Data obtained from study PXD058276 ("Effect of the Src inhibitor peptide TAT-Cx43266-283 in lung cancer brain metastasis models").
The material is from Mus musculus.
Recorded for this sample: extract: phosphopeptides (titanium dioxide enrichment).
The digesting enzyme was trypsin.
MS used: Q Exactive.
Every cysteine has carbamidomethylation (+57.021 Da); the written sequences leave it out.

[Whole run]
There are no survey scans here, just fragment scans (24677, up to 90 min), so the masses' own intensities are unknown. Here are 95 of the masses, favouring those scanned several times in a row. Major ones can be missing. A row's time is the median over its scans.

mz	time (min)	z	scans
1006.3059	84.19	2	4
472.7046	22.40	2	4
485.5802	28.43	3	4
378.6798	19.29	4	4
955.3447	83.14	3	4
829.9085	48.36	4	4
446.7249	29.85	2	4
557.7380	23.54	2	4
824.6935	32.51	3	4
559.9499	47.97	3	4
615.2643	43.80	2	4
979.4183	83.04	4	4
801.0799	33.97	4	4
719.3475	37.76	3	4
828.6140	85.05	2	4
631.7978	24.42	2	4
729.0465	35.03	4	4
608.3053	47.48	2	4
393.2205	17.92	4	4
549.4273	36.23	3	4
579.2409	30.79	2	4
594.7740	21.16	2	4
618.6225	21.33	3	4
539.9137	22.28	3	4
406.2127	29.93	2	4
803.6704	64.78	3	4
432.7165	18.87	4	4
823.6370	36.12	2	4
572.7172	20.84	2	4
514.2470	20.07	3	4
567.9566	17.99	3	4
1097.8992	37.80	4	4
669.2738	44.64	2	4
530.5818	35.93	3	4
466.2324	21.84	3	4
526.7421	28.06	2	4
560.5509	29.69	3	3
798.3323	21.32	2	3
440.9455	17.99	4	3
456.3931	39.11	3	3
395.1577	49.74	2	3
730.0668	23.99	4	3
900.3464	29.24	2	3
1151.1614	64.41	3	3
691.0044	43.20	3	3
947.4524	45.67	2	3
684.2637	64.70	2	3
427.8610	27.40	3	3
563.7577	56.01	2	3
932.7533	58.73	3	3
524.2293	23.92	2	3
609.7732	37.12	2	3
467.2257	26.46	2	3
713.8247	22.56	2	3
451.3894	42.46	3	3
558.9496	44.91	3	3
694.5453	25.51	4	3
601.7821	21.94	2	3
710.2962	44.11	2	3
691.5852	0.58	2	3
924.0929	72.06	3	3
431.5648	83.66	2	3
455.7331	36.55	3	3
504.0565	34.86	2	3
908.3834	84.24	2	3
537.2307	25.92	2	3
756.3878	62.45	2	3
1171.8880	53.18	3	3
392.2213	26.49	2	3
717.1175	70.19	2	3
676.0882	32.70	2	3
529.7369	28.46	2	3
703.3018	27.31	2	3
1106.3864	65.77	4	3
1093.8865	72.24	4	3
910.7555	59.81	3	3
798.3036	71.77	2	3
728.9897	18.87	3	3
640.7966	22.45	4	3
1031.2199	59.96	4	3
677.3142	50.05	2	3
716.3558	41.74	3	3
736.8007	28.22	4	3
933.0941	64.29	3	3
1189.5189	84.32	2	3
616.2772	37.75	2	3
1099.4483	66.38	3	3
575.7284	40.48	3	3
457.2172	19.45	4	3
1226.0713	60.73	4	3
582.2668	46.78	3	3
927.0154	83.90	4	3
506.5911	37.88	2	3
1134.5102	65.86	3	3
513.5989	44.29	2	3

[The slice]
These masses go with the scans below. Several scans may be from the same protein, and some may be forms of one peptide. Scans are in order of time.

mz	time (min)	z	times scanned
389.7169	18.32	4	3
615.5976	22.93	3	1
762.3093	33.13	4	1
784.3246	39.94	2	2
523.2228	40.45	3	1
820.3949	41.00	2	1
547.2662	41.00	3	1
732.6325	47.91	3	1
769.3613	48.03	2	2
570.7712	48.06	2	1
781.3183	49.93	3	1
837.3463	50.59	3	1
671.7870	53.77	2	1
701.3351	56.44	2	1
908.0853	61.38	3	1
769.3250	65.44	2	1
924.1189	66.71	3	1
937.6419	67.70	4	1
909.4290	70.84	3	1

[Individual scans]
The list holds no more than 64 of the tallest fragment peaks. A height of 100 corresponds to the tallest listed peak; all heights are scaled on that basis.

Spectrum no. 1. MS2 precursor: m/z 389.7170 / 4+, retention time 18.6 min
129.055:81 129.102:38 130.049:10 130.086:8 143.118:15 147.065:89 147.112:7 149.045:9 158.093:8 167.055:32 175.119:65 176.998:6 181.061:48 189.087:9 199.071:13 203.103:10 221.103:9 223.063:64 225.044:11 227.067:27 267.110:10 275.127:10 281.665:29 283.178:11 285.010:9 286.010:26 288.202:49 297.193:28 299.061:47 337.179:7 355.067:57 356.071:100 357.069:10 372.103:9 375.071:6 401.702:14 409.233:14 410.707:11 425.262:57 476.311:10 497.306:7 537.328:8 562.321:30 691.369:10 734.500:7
Peaks accounted for: -
Leading candidate: unassigned

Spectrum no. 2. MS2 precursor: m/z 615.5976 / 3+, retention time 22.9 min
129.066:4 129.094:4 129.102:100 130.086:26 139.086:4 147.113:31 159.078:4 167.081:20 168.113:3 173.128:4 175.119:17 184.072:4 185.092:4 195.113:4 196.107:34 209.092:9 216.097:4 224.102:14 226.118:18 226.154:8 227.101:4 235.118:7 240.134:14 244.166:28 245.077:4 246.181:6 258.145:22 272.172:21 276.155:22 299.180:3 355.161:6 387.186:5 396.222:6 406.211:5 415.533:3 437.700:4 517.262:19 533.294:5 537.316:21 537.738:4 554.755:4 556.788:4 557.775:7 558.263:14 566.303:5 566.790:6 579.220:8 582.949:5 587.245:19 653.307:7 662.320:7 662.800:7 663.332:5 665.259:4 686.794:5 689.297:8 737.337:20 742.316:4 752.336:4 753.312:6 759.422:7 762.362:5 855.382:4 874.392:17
Peaks accounted for: y1-H2O at 129.10; y1-NH3 at 130.09; y1 at 147.11; int GAS at 216.10; b3-H3PO4 at 224.10; y2-H2O at 258.15; y2 at 276.16; y3-H2O at 387.19; y8(2+) at 437.70; y10(2+) at 554.76; b6 at 579.22; precursor-H3PO4(3+) at 582.95; y13-H2O(2+) at 653.31; y7 at 737.34; y15(2+) at 762.36; y8 at 874.39
Leading candidate: GS[+79.9663]PSLGASPHHSSTGEEK (prob. 65%) or GSPSLGAS[+79.9663]PHHSSTGEEK (prob. 20%)
The peaks do not settle the modification site.

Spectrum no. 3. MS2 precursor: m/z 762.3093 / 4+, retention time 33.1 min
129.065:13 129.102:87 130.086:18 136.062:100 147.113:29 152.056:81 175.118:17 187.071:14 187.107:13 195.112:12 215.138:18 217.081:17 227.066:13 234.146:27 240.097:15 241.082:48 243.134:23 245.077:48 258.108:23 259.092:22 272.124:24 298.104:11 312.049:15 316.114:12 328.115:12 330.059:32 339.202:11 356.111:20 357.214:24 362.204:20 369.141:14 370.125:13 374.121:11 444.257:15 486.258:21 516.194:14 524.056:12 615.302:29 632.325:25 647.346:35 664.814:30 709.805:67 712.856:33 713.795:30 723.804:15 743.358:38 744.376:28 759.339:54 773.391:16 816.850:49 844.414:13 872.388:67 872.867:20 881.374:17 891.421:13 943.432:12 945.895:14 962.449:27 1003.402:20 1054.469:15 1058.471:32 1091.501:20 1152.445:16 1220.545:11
Peaks accounted for: int GA at 129.07; y1-H2O at 129.10; y1-NH3 at 130.09; y1 at 147.11; int AD at 187.07; int DE-CO at 217.08; int DE-H2O at 227.07; y2 at 234.15; int EQ-H2O at 240.10; int EE-H2O at 241.08; int DE at 245.08; int EQ at 258.11; int EE at 259.09; int EAD-H2O at 298.10; int EAD at 316.11; b3-H2O at 339.20; int DEE-H2O at 356.11; b3 at 357.21; y4 at 362.20; int DEE at 374.12; b4 at 486.26; int EEEQ at 516.19; b5 at 615.30; y6 at 647.35; y13-H3PO4(2+) at 709.81; b6 at 743.36; y7-H2O at 744.38; y14-H3PO4(2+) at 759.34; y15-H3PO4(2+) at 816.85; b7 at 872.39; y16-H3PO4(2+) at 881.37; y8 at 891.42; b8 at 943.43; y17-H3PO4(2+) at 945.90; y9 at 962.45; y18-H3PO4(2+) at 1003.40; b9 at 1058.47; y10 at 1091.50; y20(2+) at 1152.45; y11 at 1220.55
Leading candidate: KVEEEQEADEEDVS[+79.9663]EEEAEDREGASK (prob. 99%)

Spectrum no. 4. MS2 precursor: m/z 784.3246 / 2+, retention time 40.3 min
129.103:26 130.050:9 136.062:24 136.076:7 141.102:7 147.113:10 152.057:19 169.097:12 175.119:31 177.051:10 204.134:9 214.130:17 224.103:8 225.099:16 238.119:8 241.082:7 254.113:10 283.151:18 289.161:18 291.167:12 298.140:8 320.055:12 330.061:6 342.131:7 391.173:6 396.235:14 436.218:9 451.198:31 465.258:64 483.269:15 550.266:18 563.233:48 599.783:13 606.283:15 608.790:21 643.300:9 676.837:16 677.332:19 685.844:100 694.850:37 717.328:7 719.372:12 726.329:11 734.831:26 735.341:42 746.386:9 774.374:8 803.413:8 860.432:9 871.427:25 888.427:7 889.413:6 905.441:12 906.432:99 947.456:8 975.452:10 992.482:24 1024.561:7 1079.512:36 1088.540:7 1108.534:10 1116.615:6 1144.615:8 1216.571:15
Peaks accounted for: y1 at 175.12; y2-H2O at 214.13; b3-H3PO4 at 254.11; y3 at 289.16; b4-H3PO4 at 391.17; y11-H2O(2+) at 599.78; y6 at 606.28; y11(2+) at 608.79; y12-H2O(2+) at 643.30; y7 at 719.37; precursor-H3PO4(2+) at 735.34; y8-NH3 at 888.43; y8 at 905.44; y9-NH3 at 975.45; y9 at 992.48; y10 at 1079.51; y11 at 1216.57
Leading candidate: S[+79.9663]PSHSSWLSTEGGR (prob. 55%) or SPS[+79.9663]HSSWLSTEGGR (prob. 35%)
The peaks do not settle the modification site.

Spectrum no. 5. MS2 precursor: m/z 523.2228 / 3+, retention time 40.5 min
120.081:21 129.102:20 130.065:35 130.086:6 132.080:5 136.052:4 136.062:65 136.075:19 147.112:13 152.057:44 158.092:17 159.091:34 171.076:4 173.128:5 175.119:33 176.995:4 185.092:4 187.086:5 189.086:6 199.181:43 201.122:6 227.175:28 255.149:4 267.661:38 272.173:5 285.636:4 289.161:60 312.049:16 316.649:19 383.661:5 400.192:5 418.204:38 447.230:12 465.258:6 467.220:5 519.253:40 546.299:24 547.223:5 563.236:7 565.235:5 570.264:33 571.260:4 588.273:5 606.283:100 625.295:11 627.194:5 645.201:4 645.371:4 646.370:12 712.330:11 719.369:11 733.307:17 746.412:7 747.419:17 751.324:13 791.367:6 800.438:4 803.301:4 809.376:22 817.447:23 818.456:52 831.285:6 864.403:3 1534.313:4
Peaks accounted for: y1-NH3 at 158.09; imm(W) at 159.09; y1 at 175.12; b2 at 185.09; y3 at 289.16; y4-H2O at 400.19; y4 at 418.20; y5 at 519.25; b6-H3PO4 at 565.24; y6-H2O at 588.27; y6 at 606.28; b6-H2O at 645.20; y7 at 719.37; b7-H2O at 831.29; b8-H3PO4 at 864.40
Leading candidate: SPSHS[+79.9663]SWLSTEGGR (prob. 35%) or SPS[+79.9663]HSSWLSTEGGR (prob. 30%) or S[+79.9663]PSHSSWLSTEGGR (prob. 15%) or SPSHSS[+79.9663]WLSTEGGR (prob. 15%)
The peaks do not settle the modification site.

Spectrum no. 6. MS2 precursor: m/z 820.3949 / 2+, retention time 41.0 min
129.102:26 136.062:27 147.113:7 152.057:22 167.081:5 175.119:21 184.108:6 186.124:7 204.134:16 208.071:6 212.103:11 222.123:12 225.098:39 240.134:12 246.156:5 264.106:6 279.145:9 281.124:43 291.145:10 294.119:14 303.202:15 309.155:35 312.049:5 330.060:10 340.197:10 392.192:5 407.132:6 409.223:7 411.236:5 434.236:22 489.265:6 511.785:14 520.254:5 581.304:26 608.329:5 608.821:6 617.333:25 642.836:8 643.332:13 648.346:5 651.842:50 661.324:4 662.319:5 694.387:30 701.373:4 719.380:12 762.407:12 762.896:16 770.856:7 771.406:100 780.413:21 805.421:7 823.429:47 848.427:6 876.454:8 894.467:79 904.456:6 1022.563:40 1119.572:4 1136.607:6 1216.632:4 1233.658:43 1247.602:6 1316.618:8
Peaks accounted for: y1 at 175.12; int PN-CO at 184.11; int PN at 212.10; b2-H2O at 222.12; b2 at 240.13; y2 at 246.16; b3-H3PO4 at 309.16; int PNK at 340.20; b3 at 407.13; int PNKA at 411.24; y4 at 434.24; y9(2+) at 511.79; b5-H3PO4 at 520.25; y5 at 581.30; y11-H2O(2+) at 608.33; y11-NH3(2+) at 608.82; y11(2+) at 617.33; b6-H3PO4 at 648.35; y12-H3PO4(2+) at 651.84; y6 at 694.39; b7-H3PO4 at 719.38; precursor-H3PO4(2+) at 771.41; y7-H2O at 805.42; y7 at 823.43; b8-H3PO4 at 848.43; y8-H2O at 876.45; y8 at 894.47; y9 at 1022.56; y10-NH3 at 1119.57; y10 at 1136.61; y11-NH3 at 1216.63; y11 at 1233.66
Leading candidate: [-17.0265]-QKS[+79.9663]PNKAELFSTAR (prob. 99%)

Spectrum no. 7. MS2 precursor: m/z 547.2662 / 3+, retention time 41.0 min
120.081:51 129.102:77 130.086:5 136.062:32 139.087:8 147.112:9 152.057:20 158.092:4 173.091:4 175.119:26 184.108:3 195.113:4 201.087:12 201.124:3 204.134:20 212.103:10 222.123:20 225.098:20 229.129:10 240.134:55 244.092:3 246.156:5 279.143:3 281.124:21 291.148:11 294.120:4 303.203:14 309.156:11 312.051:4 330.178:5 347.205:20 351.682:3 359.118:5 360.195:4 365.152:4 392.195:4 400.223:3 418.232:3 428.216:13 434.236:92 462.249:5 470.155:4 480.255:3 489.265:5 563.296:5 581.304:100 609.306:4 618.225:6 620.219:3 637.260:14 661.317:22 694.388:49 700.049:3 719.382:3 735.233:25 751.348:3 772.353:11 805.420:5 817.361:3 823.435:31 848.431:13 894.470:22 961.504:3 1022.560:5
Same neutral mass as scan 6, at another charge and at about the same time. The peaks in common include scan 6's y1, y2, y4, y5, y6, y7, y8 and y9.
Peaks accounted for: imm(F) at 120.08; y1-NH3 at 158.09; int TA at 173.09; y1 at 175.12; int PN-CO at 184.11; int AE at 201.09; int PN at 212.10; b2-H2O at 222.12; y2-NH3 at 229.13; b2 at 240.13; y2 at 246.16; b3-H3PO4 at 309.16; y3-NH3 at 330.18; y3 at 347.21; b7-H3PO4(2+) at 360.20; b6-NH3(2+) at 365.15; y4 at 434.24; y5-H2O at 563.30; y5 at 581.30; b5 at 618.23; y6 at 694.39; b7-H3PO4 at 719.38; y7-H2O at 805.42; b7 at 817.36; y7 at 823.44; b8-H3PO4 at 848.43; y8 at 894.47; b9-H3PO4 at 961.50; y9 at 1022.56
Leading candidate: [-17.0265]-QKS[+79.9663]PNKAELFSTAR (prob. 99%)

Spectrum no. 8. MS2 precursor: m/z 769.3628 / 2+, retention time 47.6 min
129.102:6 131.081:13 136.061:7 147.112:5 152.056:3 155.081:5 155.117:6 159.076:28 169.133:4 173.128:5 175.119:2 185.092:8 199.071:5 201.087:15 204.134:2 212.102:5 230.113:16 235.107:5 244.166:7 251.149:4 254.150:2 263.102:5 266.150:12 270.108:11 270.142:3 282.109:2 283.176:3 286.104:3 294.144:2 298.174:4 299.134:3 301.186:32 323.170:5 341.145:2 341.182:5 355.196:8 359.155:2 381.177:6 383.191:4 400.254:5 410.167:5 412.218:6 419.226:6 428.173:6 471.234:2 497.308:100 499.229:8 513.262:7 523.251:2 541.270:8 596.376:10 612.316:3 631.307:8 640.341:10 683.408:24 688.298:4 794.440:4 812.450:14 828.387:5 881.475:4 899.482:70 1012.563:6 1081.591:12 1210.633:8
Peaks accounted for: y1-H2O at 129.10; a2 at 131.08; y1 at 147.11; int GP at 155.08; b2 at 159.08; int AE at 201.09; b3-H2O at 212.10; b3 at 230.11; y2 at 244.17; int PVG at 254.15; y3-H2O at 283.18; y3 at 301.19; b4-H2O at 341.15; b4 at 359.16; y4 at 400.25; b5-H3PO4 at 428.17; y5 at 497.31; y6 at 596.38; y7 at 683.41; y8-H2O at 794.44; y8 at 812.45; y9-H2O at 881.48; y9 at 899.48; y10 at 1012.56; y11-H3PO4 at 1081.59; y12-H3PO4 at 1210.63
Leading candidate: SAAES[+79.9663]ISESVPVGPK (prob. 99%)

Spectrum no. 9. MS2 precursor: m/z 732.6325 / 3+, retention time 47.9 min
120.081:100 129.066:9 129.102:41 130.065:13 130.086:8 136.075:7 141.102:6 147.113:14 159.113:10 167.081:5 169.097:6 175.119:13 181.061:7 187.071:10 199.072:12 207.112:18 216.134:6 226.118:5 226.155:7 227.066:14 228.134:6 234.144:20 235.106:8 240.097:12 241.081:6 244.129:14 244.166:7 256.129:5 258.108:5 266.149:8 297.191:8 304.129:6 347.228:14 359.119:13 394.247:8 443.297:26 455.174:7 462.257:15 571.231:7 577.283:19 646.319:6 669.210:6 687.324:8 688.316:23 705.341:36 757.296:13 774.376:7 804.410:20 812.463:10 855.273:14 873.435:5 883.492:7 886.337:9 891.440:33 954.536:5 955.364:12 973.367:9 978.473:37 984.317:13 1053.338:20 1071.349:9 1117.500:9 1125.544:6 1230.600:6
Peaks accounted for: imm(F) at 120.08; y1-H2O at 129.10; y1-NH3 at 130.09; y1 at 147.11; int EG at 187.07; int SF-CO at 207.11; a2 at 216.13; b2-H2O at 226.12; int VQ at 228.13; y2 at 234.14; int SF at 235.11; b2 at 244.13; y3 at 347.23; int QDD at 359.12; y4 at 462.26; b5-H3PO4 at 571.23; y5 at 577.28; b5 at 669.21; y6-H2O at 687.32; y6-NH3 at 688.32; y6 at 705.34; b7-H3PO4 at 757.30; y7 at 804.41; b7 at 855.27; y8-H2O at 873.44; b8-H3PO4 at 886.34; y8 at 891.44; b9-H3PO4 at 973.37; y9 at 978.47; b8 at 984.32; b9-H2O at 1053.34; b9 at 1071.35; y10 at 1125.54
Leading candidate: KDS[+79.9663]EEGEESFSSVQDDLSK (prob. 99%)

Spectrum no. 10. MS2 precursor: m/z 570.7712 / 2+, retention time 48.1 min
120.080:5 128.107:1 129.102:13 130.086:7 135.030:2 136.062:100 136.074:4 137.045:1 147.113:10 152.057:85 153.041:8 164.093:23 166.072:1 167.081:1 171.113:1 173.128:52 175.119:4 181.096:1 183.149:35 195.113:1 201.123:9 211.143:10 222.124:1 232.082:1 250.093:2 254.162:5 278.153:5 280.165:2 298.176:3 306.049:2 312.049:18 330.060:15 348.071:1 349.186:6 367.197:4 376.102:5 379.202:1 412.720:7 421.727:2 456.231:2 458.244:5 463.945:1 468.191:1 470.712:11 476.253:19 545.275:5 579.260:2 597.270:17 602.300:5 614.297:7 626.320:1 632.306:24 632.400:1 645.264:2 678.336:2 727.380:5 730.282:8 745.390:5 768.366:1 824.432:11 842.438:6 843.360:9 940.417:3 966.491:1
Peaks accounted for: y1-H2O at 129.10; y1-NH3 at 130.09; y1 at 147.11; a2 at 173.13; b2 at 201.12; y2 at 278.15; b3-H2O at 280.17; b3 at 298.18; y3 at 379.20; y8-H3PO4(2+) at 421.73; y4-H2O at 458.24; y8(2+) at 470.71; y4 at 476.25; y5-H3PO4 at 545.28; y6-H3PO4 at 632.31; y6 at 730.28; y7-H3PO4 at 745.39; y8-H3PO4 at 842.44; y7 at 843.36; y8 at 940.42
Leading candidate: SLPLSS[+79.9663]PTMK (prob. 90%) or SLPLS[+79.9663]SPTMK (prob. 5%)
The peaks do not settle the modification site.

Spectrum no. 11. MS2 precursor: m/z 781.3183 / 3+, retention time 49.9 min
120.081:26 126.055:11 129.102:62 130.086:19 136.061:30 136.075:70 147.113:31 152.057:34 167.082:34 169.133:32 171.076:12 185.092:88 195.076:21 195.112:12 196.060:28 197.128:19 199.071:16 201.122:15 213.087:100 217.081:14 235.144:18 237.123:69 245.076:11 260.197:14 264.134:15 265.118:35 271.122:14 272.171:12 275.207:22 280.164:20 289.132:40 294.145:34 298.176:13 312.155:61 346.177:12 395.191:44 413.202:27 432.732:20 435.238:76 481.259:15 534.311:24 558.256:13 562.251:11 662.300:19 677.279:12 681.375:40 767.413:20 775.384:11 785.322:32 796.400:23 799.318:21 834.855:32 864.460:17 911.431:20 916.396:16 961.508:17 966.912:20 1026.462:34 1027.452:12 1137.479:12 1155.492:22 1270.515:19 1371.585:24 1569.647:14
Peaks accounted for: imm(F) at 120.08; y1-H2O at 129.10; y1-NH3 at 130.09; imm(Y) at 136.08; y1 at 147.11; int PV-CO at 169.13; a2 at 185.09; b2-H2O at 195.08; int PV at 197.13; int TD-H2O at 199.07; int VT at 201.12; b2 at 213.09; int TD at 217.08; int TY-CO at 237.12; int DE at 245.08; int TY at 265.12; y2 at 275.21; int PVT-H2O at 280.16; int CK at 289.13; b3-H2O at 294.15; int PVT at 298.18; b3 at 312.16; b4-H2O at 395.19; b4 at 413.20; y3 at 435.24; y4 at 534.31; b5-H2O at 558.26; y11-H2O(2+) at 677.28; y5 at 681.38; y13-H3PO4(2+) at 785.32; y6 at 796.40; y14-H3PO4(2+) at 834.86; y7 at 911.43; y15-H3PO4(2+) at 916.40; y16-H3PO4(2+) at 966.91; y8 at 1026.46; y9-H2O at 1137.48; y9 at 1155.49; y10 at 1270.52; y11 at 1371.59; y13-H3PO4 at 1569.65
Leading candidate: DPVTYVS[+79.9663]ETDEDDDFVCKK (prob. 50%) or DPVTYVSET[+79.9663]DEDDDFVCKK (prob. 45%)
The peaks do not settle the modification site.

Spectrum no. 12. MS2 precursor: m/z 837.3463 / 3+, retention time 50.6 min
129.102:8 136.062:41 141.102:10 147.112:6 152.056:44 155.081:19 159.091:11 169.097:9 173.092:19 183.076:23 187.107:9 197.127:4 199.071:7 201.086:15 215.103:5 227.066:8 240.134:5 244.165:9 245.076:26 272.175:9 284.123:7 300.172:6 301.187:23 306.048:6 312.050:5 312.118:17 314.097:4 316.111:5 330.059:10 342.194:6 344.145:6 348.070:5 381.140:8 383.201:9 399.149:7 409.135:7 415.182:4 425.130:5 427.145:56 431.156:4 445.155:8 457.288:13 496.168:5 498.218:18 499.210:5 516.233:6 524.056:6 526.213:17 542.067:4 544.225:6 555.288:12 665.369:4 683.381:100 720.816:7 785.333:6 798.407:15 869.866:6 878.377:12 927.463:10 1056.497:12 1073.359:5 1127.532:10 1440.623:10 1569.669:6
Peaks accounted for: y1-H2O at 129.10; y1 at 147.11; int PG at 155.08; imm(W) at 159.09; a2 at 173.09; b2-H2O at 183.08; y2-NH3 at 187.11; b2 at 201.09; int DV at 215.10; int ED-H2O at 227.07; int ED at 245.08; int IW-CO at 272.18; int IW at 300.17; y3 at 301.19; b3-H2O at 312.12; int AED at 316.11; y6(2+) at 342.19; int EDV at 344.15; int PER at 383.20; int AEDV at 415.18; b4-H2O at 427.15; int WED at 431.16; b4 at 445.16; y4 at 457.29; a5 at 516.23; b5-H2O at 526.21; b5 at 544.23; y6-H2O at 665.37; y6 at 683.38; y13-H3PO4(2+) at 720.82; y14-H3PO4(2+) at 785.33; y7 at 798.41; y15-H3PO4(2+) at 878.38; y9 at 1056.50; y10 at 1127.53; y13-H3PO4 at 1440.62; y14-H3PO4 at 1569.67
Leading candidate: EAEDVIWEDS[+79.9663]EAEEDPERPGK (prob. 99%)

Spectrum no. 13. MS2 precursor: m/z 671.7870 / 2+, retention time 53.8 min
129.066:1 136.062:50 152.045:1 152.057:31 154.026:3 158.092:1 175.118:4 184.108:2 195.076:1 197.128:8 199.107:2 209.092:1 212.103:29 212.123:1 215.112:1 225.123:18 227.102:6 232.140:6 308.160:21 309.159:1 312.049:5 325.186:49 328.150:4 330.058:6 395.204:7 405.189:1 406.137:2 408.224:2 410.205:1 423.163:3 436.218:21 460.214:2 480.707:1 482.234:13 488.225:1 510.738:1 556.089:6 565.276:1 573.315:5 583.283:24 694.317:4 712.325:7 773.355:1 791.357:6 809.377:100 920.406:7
Peaks accounted for: y1-NH3 at 158.09; y1 at 175.12; a2 at 197.13; int PE-CO at 199.11; int PE-H2O at 209.09; y2-NH3 at 215.11; b2 at 225.12; int PE at 227.10; y2 at 232.14; b3-H3PO4 at 308.16; int PET at 328.15; y3 at 395.20; y7(2+) at 405.19; b3 at 406.14; int LT[+79.9663]Q at 423.16; b4-H3PO4 at 436.22; y8-H2O(2+) at 460.21; y4 at 482.23; y9-H3PO4(2+) at 510.74; y5-H2O at 565.28; y5 at 583.28; y6-H2O at 694.32; y6 at 712.33; y7 at 809.38; y8-NH3 at 920.41
Leading candidate: [-17.0265]-QLT[+79.9663]QPETSYGR (prob. 99%)

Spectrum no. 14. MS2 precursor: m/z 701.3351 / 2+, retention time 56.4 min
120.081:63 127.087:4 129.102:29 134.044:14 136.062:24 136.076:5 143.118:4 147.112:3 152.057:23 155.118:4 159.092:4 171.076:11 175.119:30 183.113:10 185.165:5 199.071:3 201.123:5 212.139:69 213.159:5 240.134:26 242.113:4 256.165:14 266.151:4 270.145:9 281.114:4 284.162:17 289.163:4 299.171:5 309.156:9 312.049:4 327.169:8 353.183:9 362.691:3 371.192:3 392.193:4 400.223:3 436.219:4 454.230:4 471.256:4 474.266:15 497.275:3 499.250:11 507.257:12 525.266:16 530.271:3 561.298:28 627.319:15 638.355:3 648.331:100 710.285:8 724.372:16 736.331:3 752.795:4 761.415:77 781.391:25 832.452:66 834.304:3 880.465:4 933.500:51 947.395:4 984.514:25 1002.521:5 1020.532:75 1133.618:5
Peaks accounted for: b2-H3PO4 at 171.08; y1 at 175.12; int LS-H2O at 183.11; int LS at 201.12; b3-H3PO4 at 284.16; b4-H3PO4 at 371.19; y3-NH3 at 400.22; y4 at 474.27; y5 at 561.30; y6 at 648.33; b7-H2O at 736.33; y7 at 761.42; y8 at 832.45; y9 at 933.50; y10-H2O at 1002.52; y10 at 1020.53; y11 at 1133.62
Leading candidate: TS[+79.9663]LSTALSSGLER (prob. 75%) or T[+79.9663]SLSTALSSGLER (prob. 20%)
The peaks do not settle the modification site.

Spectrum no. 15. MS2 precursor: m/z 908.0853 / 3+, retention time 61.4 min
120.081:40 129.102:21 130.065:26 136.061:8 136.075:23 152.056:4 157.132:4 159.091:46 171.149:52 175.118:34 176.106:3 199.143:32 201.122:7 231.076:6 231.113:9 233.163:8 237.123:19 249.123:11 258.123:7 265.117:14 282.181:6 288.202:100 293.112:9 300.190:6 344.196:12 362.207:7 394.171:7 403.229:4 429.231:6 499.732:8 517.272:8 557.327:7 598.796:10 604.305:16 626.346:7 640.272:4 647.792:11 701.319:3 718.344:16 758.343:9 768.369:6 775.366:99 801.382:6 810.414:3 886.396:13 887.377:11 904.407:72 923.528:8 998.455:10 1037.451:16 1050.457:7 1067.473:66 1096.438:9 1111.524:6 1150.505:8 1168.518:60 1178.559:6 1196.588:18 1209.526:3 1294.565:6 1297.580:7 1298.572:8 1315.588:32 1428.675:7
Peaks accounted for: imm(F) at 120.08; imm(Y) at 136.08; imm(W) at 159.09; a2 at 171.15; y1 at 175.12; b2 at 199.14; int VT at 201.12; int FT-H2O at 231.11; int TY-CO at 237.12; int FT at 249.12; int WA at 258.12; int TY at 265.12; b3-H2O at 282.18; y2 at 288.20; int YE at 293.11; b3 at 300.19; b7-H3PO4(2+) at 362.21; y3 at 403.23; b4 at 429.23; y4 at 517.27; b5 at 557.33; b11-H3PO4(2+) at 598.80; y5 at 604.31; b6-H3PO4 at 626.35; b11(2+) at 647.79; y6-NH3 at 701.32; y6 at 718.34; y7-NH3 at 758.34; y7 at 775.37; y8-H2O at 886.40; y8-NH3 at 887.38; y8 at 904.41; b9 at 1037.45; y9 at 1067.47; b20-H3PO4(2+) at 1111.52; y10-H2O at 1150.51; y10 at 1168.52; b11-H3PO4 at 1196.59; b11 at 1294.57; y11-H2O at 1297.58; y11-NH3 at 1298.57; y11 at 1315.59; y12 at 1428.68
Leading candidate: VVTEKS[+79.9663]PTDWALFTYEGNSNDIR (prob. 95%)

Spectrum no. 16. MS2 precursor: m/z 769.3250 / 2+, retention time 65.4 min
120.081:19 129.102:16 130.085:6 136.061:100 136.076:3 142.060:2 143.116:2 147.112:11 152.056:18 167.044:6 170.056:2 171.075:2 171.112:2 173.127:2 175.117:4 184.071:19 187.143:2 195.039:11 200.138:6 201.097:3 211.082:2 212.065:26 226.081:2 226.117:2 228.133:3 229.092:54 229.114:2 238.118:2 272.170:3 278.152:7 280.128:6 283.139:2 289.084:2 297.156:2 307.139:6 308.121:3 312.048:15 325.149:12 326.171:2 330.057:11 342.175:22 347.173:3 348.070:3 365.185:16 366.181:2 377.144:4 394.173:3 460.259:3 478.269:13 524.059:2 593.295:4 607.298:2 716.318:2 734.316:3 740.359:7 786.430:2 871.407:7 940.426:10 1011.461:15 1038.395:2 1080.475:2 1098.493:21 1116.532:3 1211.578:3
Peaks accounted for: imm(F) at 120.08; y1-H2O at 129.10; y1-NH3 at 130.09; y1 at 147.11; int NL-CO at 200.14; a2 at 201.10; b2-H2O at 211.08; b2-NH3 at 212.07; int NL at 228.13; b2 at 229.09; y2 at 278.15; b3-NH3 at 325.15; b3 at 342.18; y3-H2O at 347.17; y3 at 365.19; y4-H2O at 460.26; y4 at 478.27; y5 at 593.30; y6 at 740.36; y7 at 871.41; y8-H3PO4 at 940.43; y9-H3PO4 at 1011.46; y8 at 1038.40; y10-H3PO4 at 1098.49; y11-H3PO4 at 1211.58
Leading candidate: NNLSAS[+79.9663]MFDLSMK (prob. 99%)

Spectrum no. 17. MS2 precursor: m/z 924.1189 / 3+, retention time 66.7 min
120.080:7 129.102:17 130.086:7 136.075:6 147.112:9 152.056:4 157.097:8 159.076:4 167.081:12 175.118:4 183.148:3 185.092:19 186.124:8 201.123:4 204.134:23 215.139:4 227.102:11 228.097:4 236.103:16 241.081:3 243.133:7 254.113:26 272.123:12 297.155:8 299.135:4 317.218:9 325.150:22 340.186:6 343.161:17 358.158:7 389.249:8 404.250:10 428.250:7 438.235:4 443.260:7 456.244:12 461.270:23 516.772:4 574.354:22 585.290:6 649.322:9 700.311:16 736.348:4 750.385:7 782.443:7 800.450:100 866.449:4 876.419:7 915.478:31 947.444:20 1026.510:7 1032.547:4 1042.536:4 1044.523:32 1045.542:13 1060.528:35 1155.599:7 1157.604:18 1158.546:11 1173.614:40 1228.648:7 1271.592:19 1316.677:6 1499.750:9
Peaks accounted for: y1-H2O at 129.10; y1-NH3 at 130.09; imm(Y) at 136.08; y1 at 147.11; int PS-CO at 157.10; int SA at 159.08; int PS-H2O at 167.08; int PS at 185.09; y2-H2O at 186.12; int SL at 201.12; y2 at 204.13; int LE-CO at 215.14; int PE at 227.10; int LE at 243.13; int PSS-H2O at 254.11; int PSS at 272.12; y3 at 317.22; int PEL at 340.19; int PSSA at 343.16; int DLE at 358.16; y4 at 404.25; y5-H2O at 443.26; int PSSAL at 456.24; y5 at 461.27; y6 at 574.35; int PSSALE at 585.29; b5 at 649.32; b6 at 736.35; y15(2+) at 750.39; y8-H2O at 782.44; y8 at 800.45; b8-H3PO4 at 876.42; y9 at 915.48; b9-H3PO4 at 947.44; y10-H2O at 1026.51; y10 at 1044.52; b10-H3PO4 at 1060.53; y11 at 1157.60; b11-H3PO4 at 1173.61; y12 at 1228.65; b11 at 1271.59; y15 at 1499.75
Leading candidate: KYDLESAS[+79.9663]AILPSSALEDPELGSLGK (prob. 90%) or KYDLES[+79.9663]ASAILPSSALEDPELGSLGK (prob. 10%)
The peaks do not settle the modification site.

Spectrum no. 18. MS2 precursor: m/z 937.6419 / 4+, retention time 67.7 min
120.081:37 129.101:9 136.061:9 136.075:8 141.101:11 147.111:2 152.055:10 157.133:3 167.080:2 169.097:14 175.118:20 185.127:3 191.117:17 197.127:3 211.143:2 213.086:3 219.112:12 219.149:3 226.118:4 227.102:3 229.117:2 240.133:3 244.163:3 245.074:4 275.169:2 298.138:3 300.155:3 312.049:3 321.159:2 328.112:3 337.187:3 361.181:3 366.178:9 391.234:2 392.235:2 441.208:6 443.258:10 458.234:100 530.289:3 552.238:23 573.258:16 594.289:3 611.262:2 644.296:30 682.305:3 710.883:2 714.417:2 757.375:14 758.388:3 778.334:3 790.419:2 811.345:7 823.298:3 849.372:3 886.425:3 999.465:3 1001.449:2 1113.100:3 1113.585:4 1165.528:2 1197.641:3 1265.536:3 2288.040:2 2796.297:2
Peaks accounted for: imm(F) at 120.08; int PA-CO at 141.10; int LA-CO at 157.13; int PA at 169.10; y1 at 175.12; int LA at 185.13; a2 at 191.12; int DP at 213.09; b2 at 219.11; int VE at 229.12; int DE at 245.07; int LAD at 300.16; y3 at 361.18; b3 at 366.18; y4-NH3 at 441.21; y4 at 458.23; y5 at 573.26; b5 at 594.29; y6 at 644.30; y7 at 757.38; y8 at 886.43; y9 at 1001.45; b10 at 1265.54
Leading candidate: AFFVEEEEHFLQEAEKDEGAS[+79.9663]EDDELADPADR (prob. 90%)

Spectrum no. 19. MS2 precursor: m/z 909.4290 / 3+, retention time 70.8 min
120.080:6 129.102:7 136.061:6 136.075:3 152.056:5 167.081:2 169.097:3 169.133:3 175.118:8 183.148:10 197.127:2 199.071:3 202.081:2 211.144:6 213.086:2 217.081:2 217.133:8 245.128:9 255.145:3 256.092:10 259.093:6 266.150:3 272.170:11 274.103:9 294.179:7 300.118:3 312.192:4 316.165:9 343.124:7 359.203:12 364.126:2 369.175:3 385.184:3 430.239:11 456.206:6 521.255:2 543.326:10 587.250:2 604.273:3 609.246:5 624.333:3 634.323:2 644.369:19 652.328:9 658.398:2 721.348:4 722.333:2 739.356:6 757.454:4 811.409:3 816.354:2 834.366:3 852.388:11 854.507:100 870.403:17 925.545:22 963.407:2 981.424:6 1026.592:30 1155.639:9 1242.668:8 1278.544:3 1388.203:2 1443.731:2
Peaks accounted for: imm(F) at 120.08; int AP at 169.10; int PV-CO at 169.13; y1 at 175.12; int PL-CO at 183.15; int PV at 197.13; int SE-H2O at 199.07; int SN at 202.08; int PL at 211.14; int SE at 217.08; int PF-CO at 217.13; int PF at 245.13; y2-NH3 at 255.15; b3-H2O at 256.09; y2 at 272.17; b3 at 274.10; int PLT-H2O at 294.18; int PLT at 312.19; int PFA at 316.17; y3 at 359.20; int S[+79.9663]PV at 364.13; b4-H2O at 369.18; y4 at 430.24; b5-H3PO4 at 456.21; y5 at 543.33; int PFASNS at 604.27; y6 at 644.37; b7-H3PO4 at 652.33; b8-H3PO4 at 739.36; y7 at 757.45; y8 at 854.51; b9-H3PO4 at 870.40; y9 at 925.55; y10 at 1026.59; y11 at 1155.64; y12 at 1242.67; y14 at 1443.73
Leading candidate: ASDLS[+79.9663]PVSMPFASNSETAPLTLASPR (prob. 85%) or ASDLSPVS[+79.9663]MPFASNSETAPLTLASPR (prob. 10%)
The peaks do not settle the modification site.

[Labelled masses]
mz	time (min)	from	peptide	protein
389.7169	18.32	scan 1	unknown	-
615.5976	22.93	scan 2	GS[+79.9663]PSLGASPHHSSTGEEK (site uncertain)	Rab11fip5
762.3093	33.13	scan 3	KVEEEQEADEEDVS[+79.9663]EEEAEDREGASK	Tmx1
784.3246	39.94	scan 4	S[+79.9663]PSHSSWLSTEGGR (site uncertain)	Rab11fip5
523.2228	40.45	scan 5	SPSHS[+79.9663]SWLSTEGGR (site uncertain)	Rab11fip5
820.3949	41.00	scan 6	[-17.0265]-QKS[+79.9663]PNKAELFSTAR	Rfc1
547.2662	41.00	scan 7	[-17.0265]-QKS[+79.9663]PNKAELFSTAR	Rfc1
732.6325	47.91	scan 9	KDS[+79.9663]EEGEESFSSVQDDLSK	Rfc1
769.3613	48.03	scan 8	SAAES[+79.9663]ISESVPVGPK	Usp5
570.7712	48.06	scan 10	SLPLSS[+79.9663]PTMK (site uncertain)	Ankhd1
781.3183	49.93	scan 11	DPVTYVS[+79.9663]ETDEDDDFVCKK (site uncertain)	Rfc1
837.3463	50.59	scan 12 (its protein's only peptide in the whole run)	EAEDVIWEDS[+79.9663]EAEEDPERPGK	Rnaseh2a (rests on one peptide)
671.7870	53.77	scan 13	[-17.0265]-QLT[+79.9663]QPETSYGR	Dbnl
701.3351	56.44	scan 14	TS[+79.9663]LSTALSSGLER (site uncertain)	Rab11fip5
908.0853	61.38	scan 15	VVTEKS[+79.9663]PTDWALFTYEGNSNDIR	Dbnl
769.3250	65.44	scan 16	NNLSAS[+79.9663]MFDLSMK	Rab11fip5
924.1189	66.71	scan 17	KYDLESAS[+79.9663]AILPSSALEDPELGSLGK (site uncertain)	Rab11fip5
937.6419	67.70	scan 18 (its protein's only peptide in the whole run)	AFFVEEEEHFLQEAEKDEGAS[+79.9663]EDDELADPADR	Rnf187 (rests on one peptide)
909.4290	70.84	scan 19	ASDLS[+79.9663]PVSMPFASNSETAPLTLASPR (site uncertain)	Ankhd1

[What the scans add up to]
- Scans 2, 4, 5, 14, 16 and 17: 5 peptides of Rab11 family-interacting protein 5 (Rab11fip5, Q8R361). These scans cover residues 171-183, 202-227, 278-291, 479-496 and 538-550 of its 645 residues.
- Scans 6, 7, 9 and 11: 3 peptides of Replication factor C subunit 1 (Rfc1, G3UWX1). These scans cover residues 101-119, 256-274 and 278-291 of its 1145 residues.
- Scans 10 and 19: 2 peptides of Ankyrin repeat and KH domain containing 1 (Ankhd1, E9PUR0). These scans cover residues 1664-1673 and 2084-2109 of its 2548 residues.
- Scans 13 and 15: 2 peptides of Drebrin-like protein (Dbnl, Q62418). These scans cover residues 19-41 and 297-307 of its 436 residues.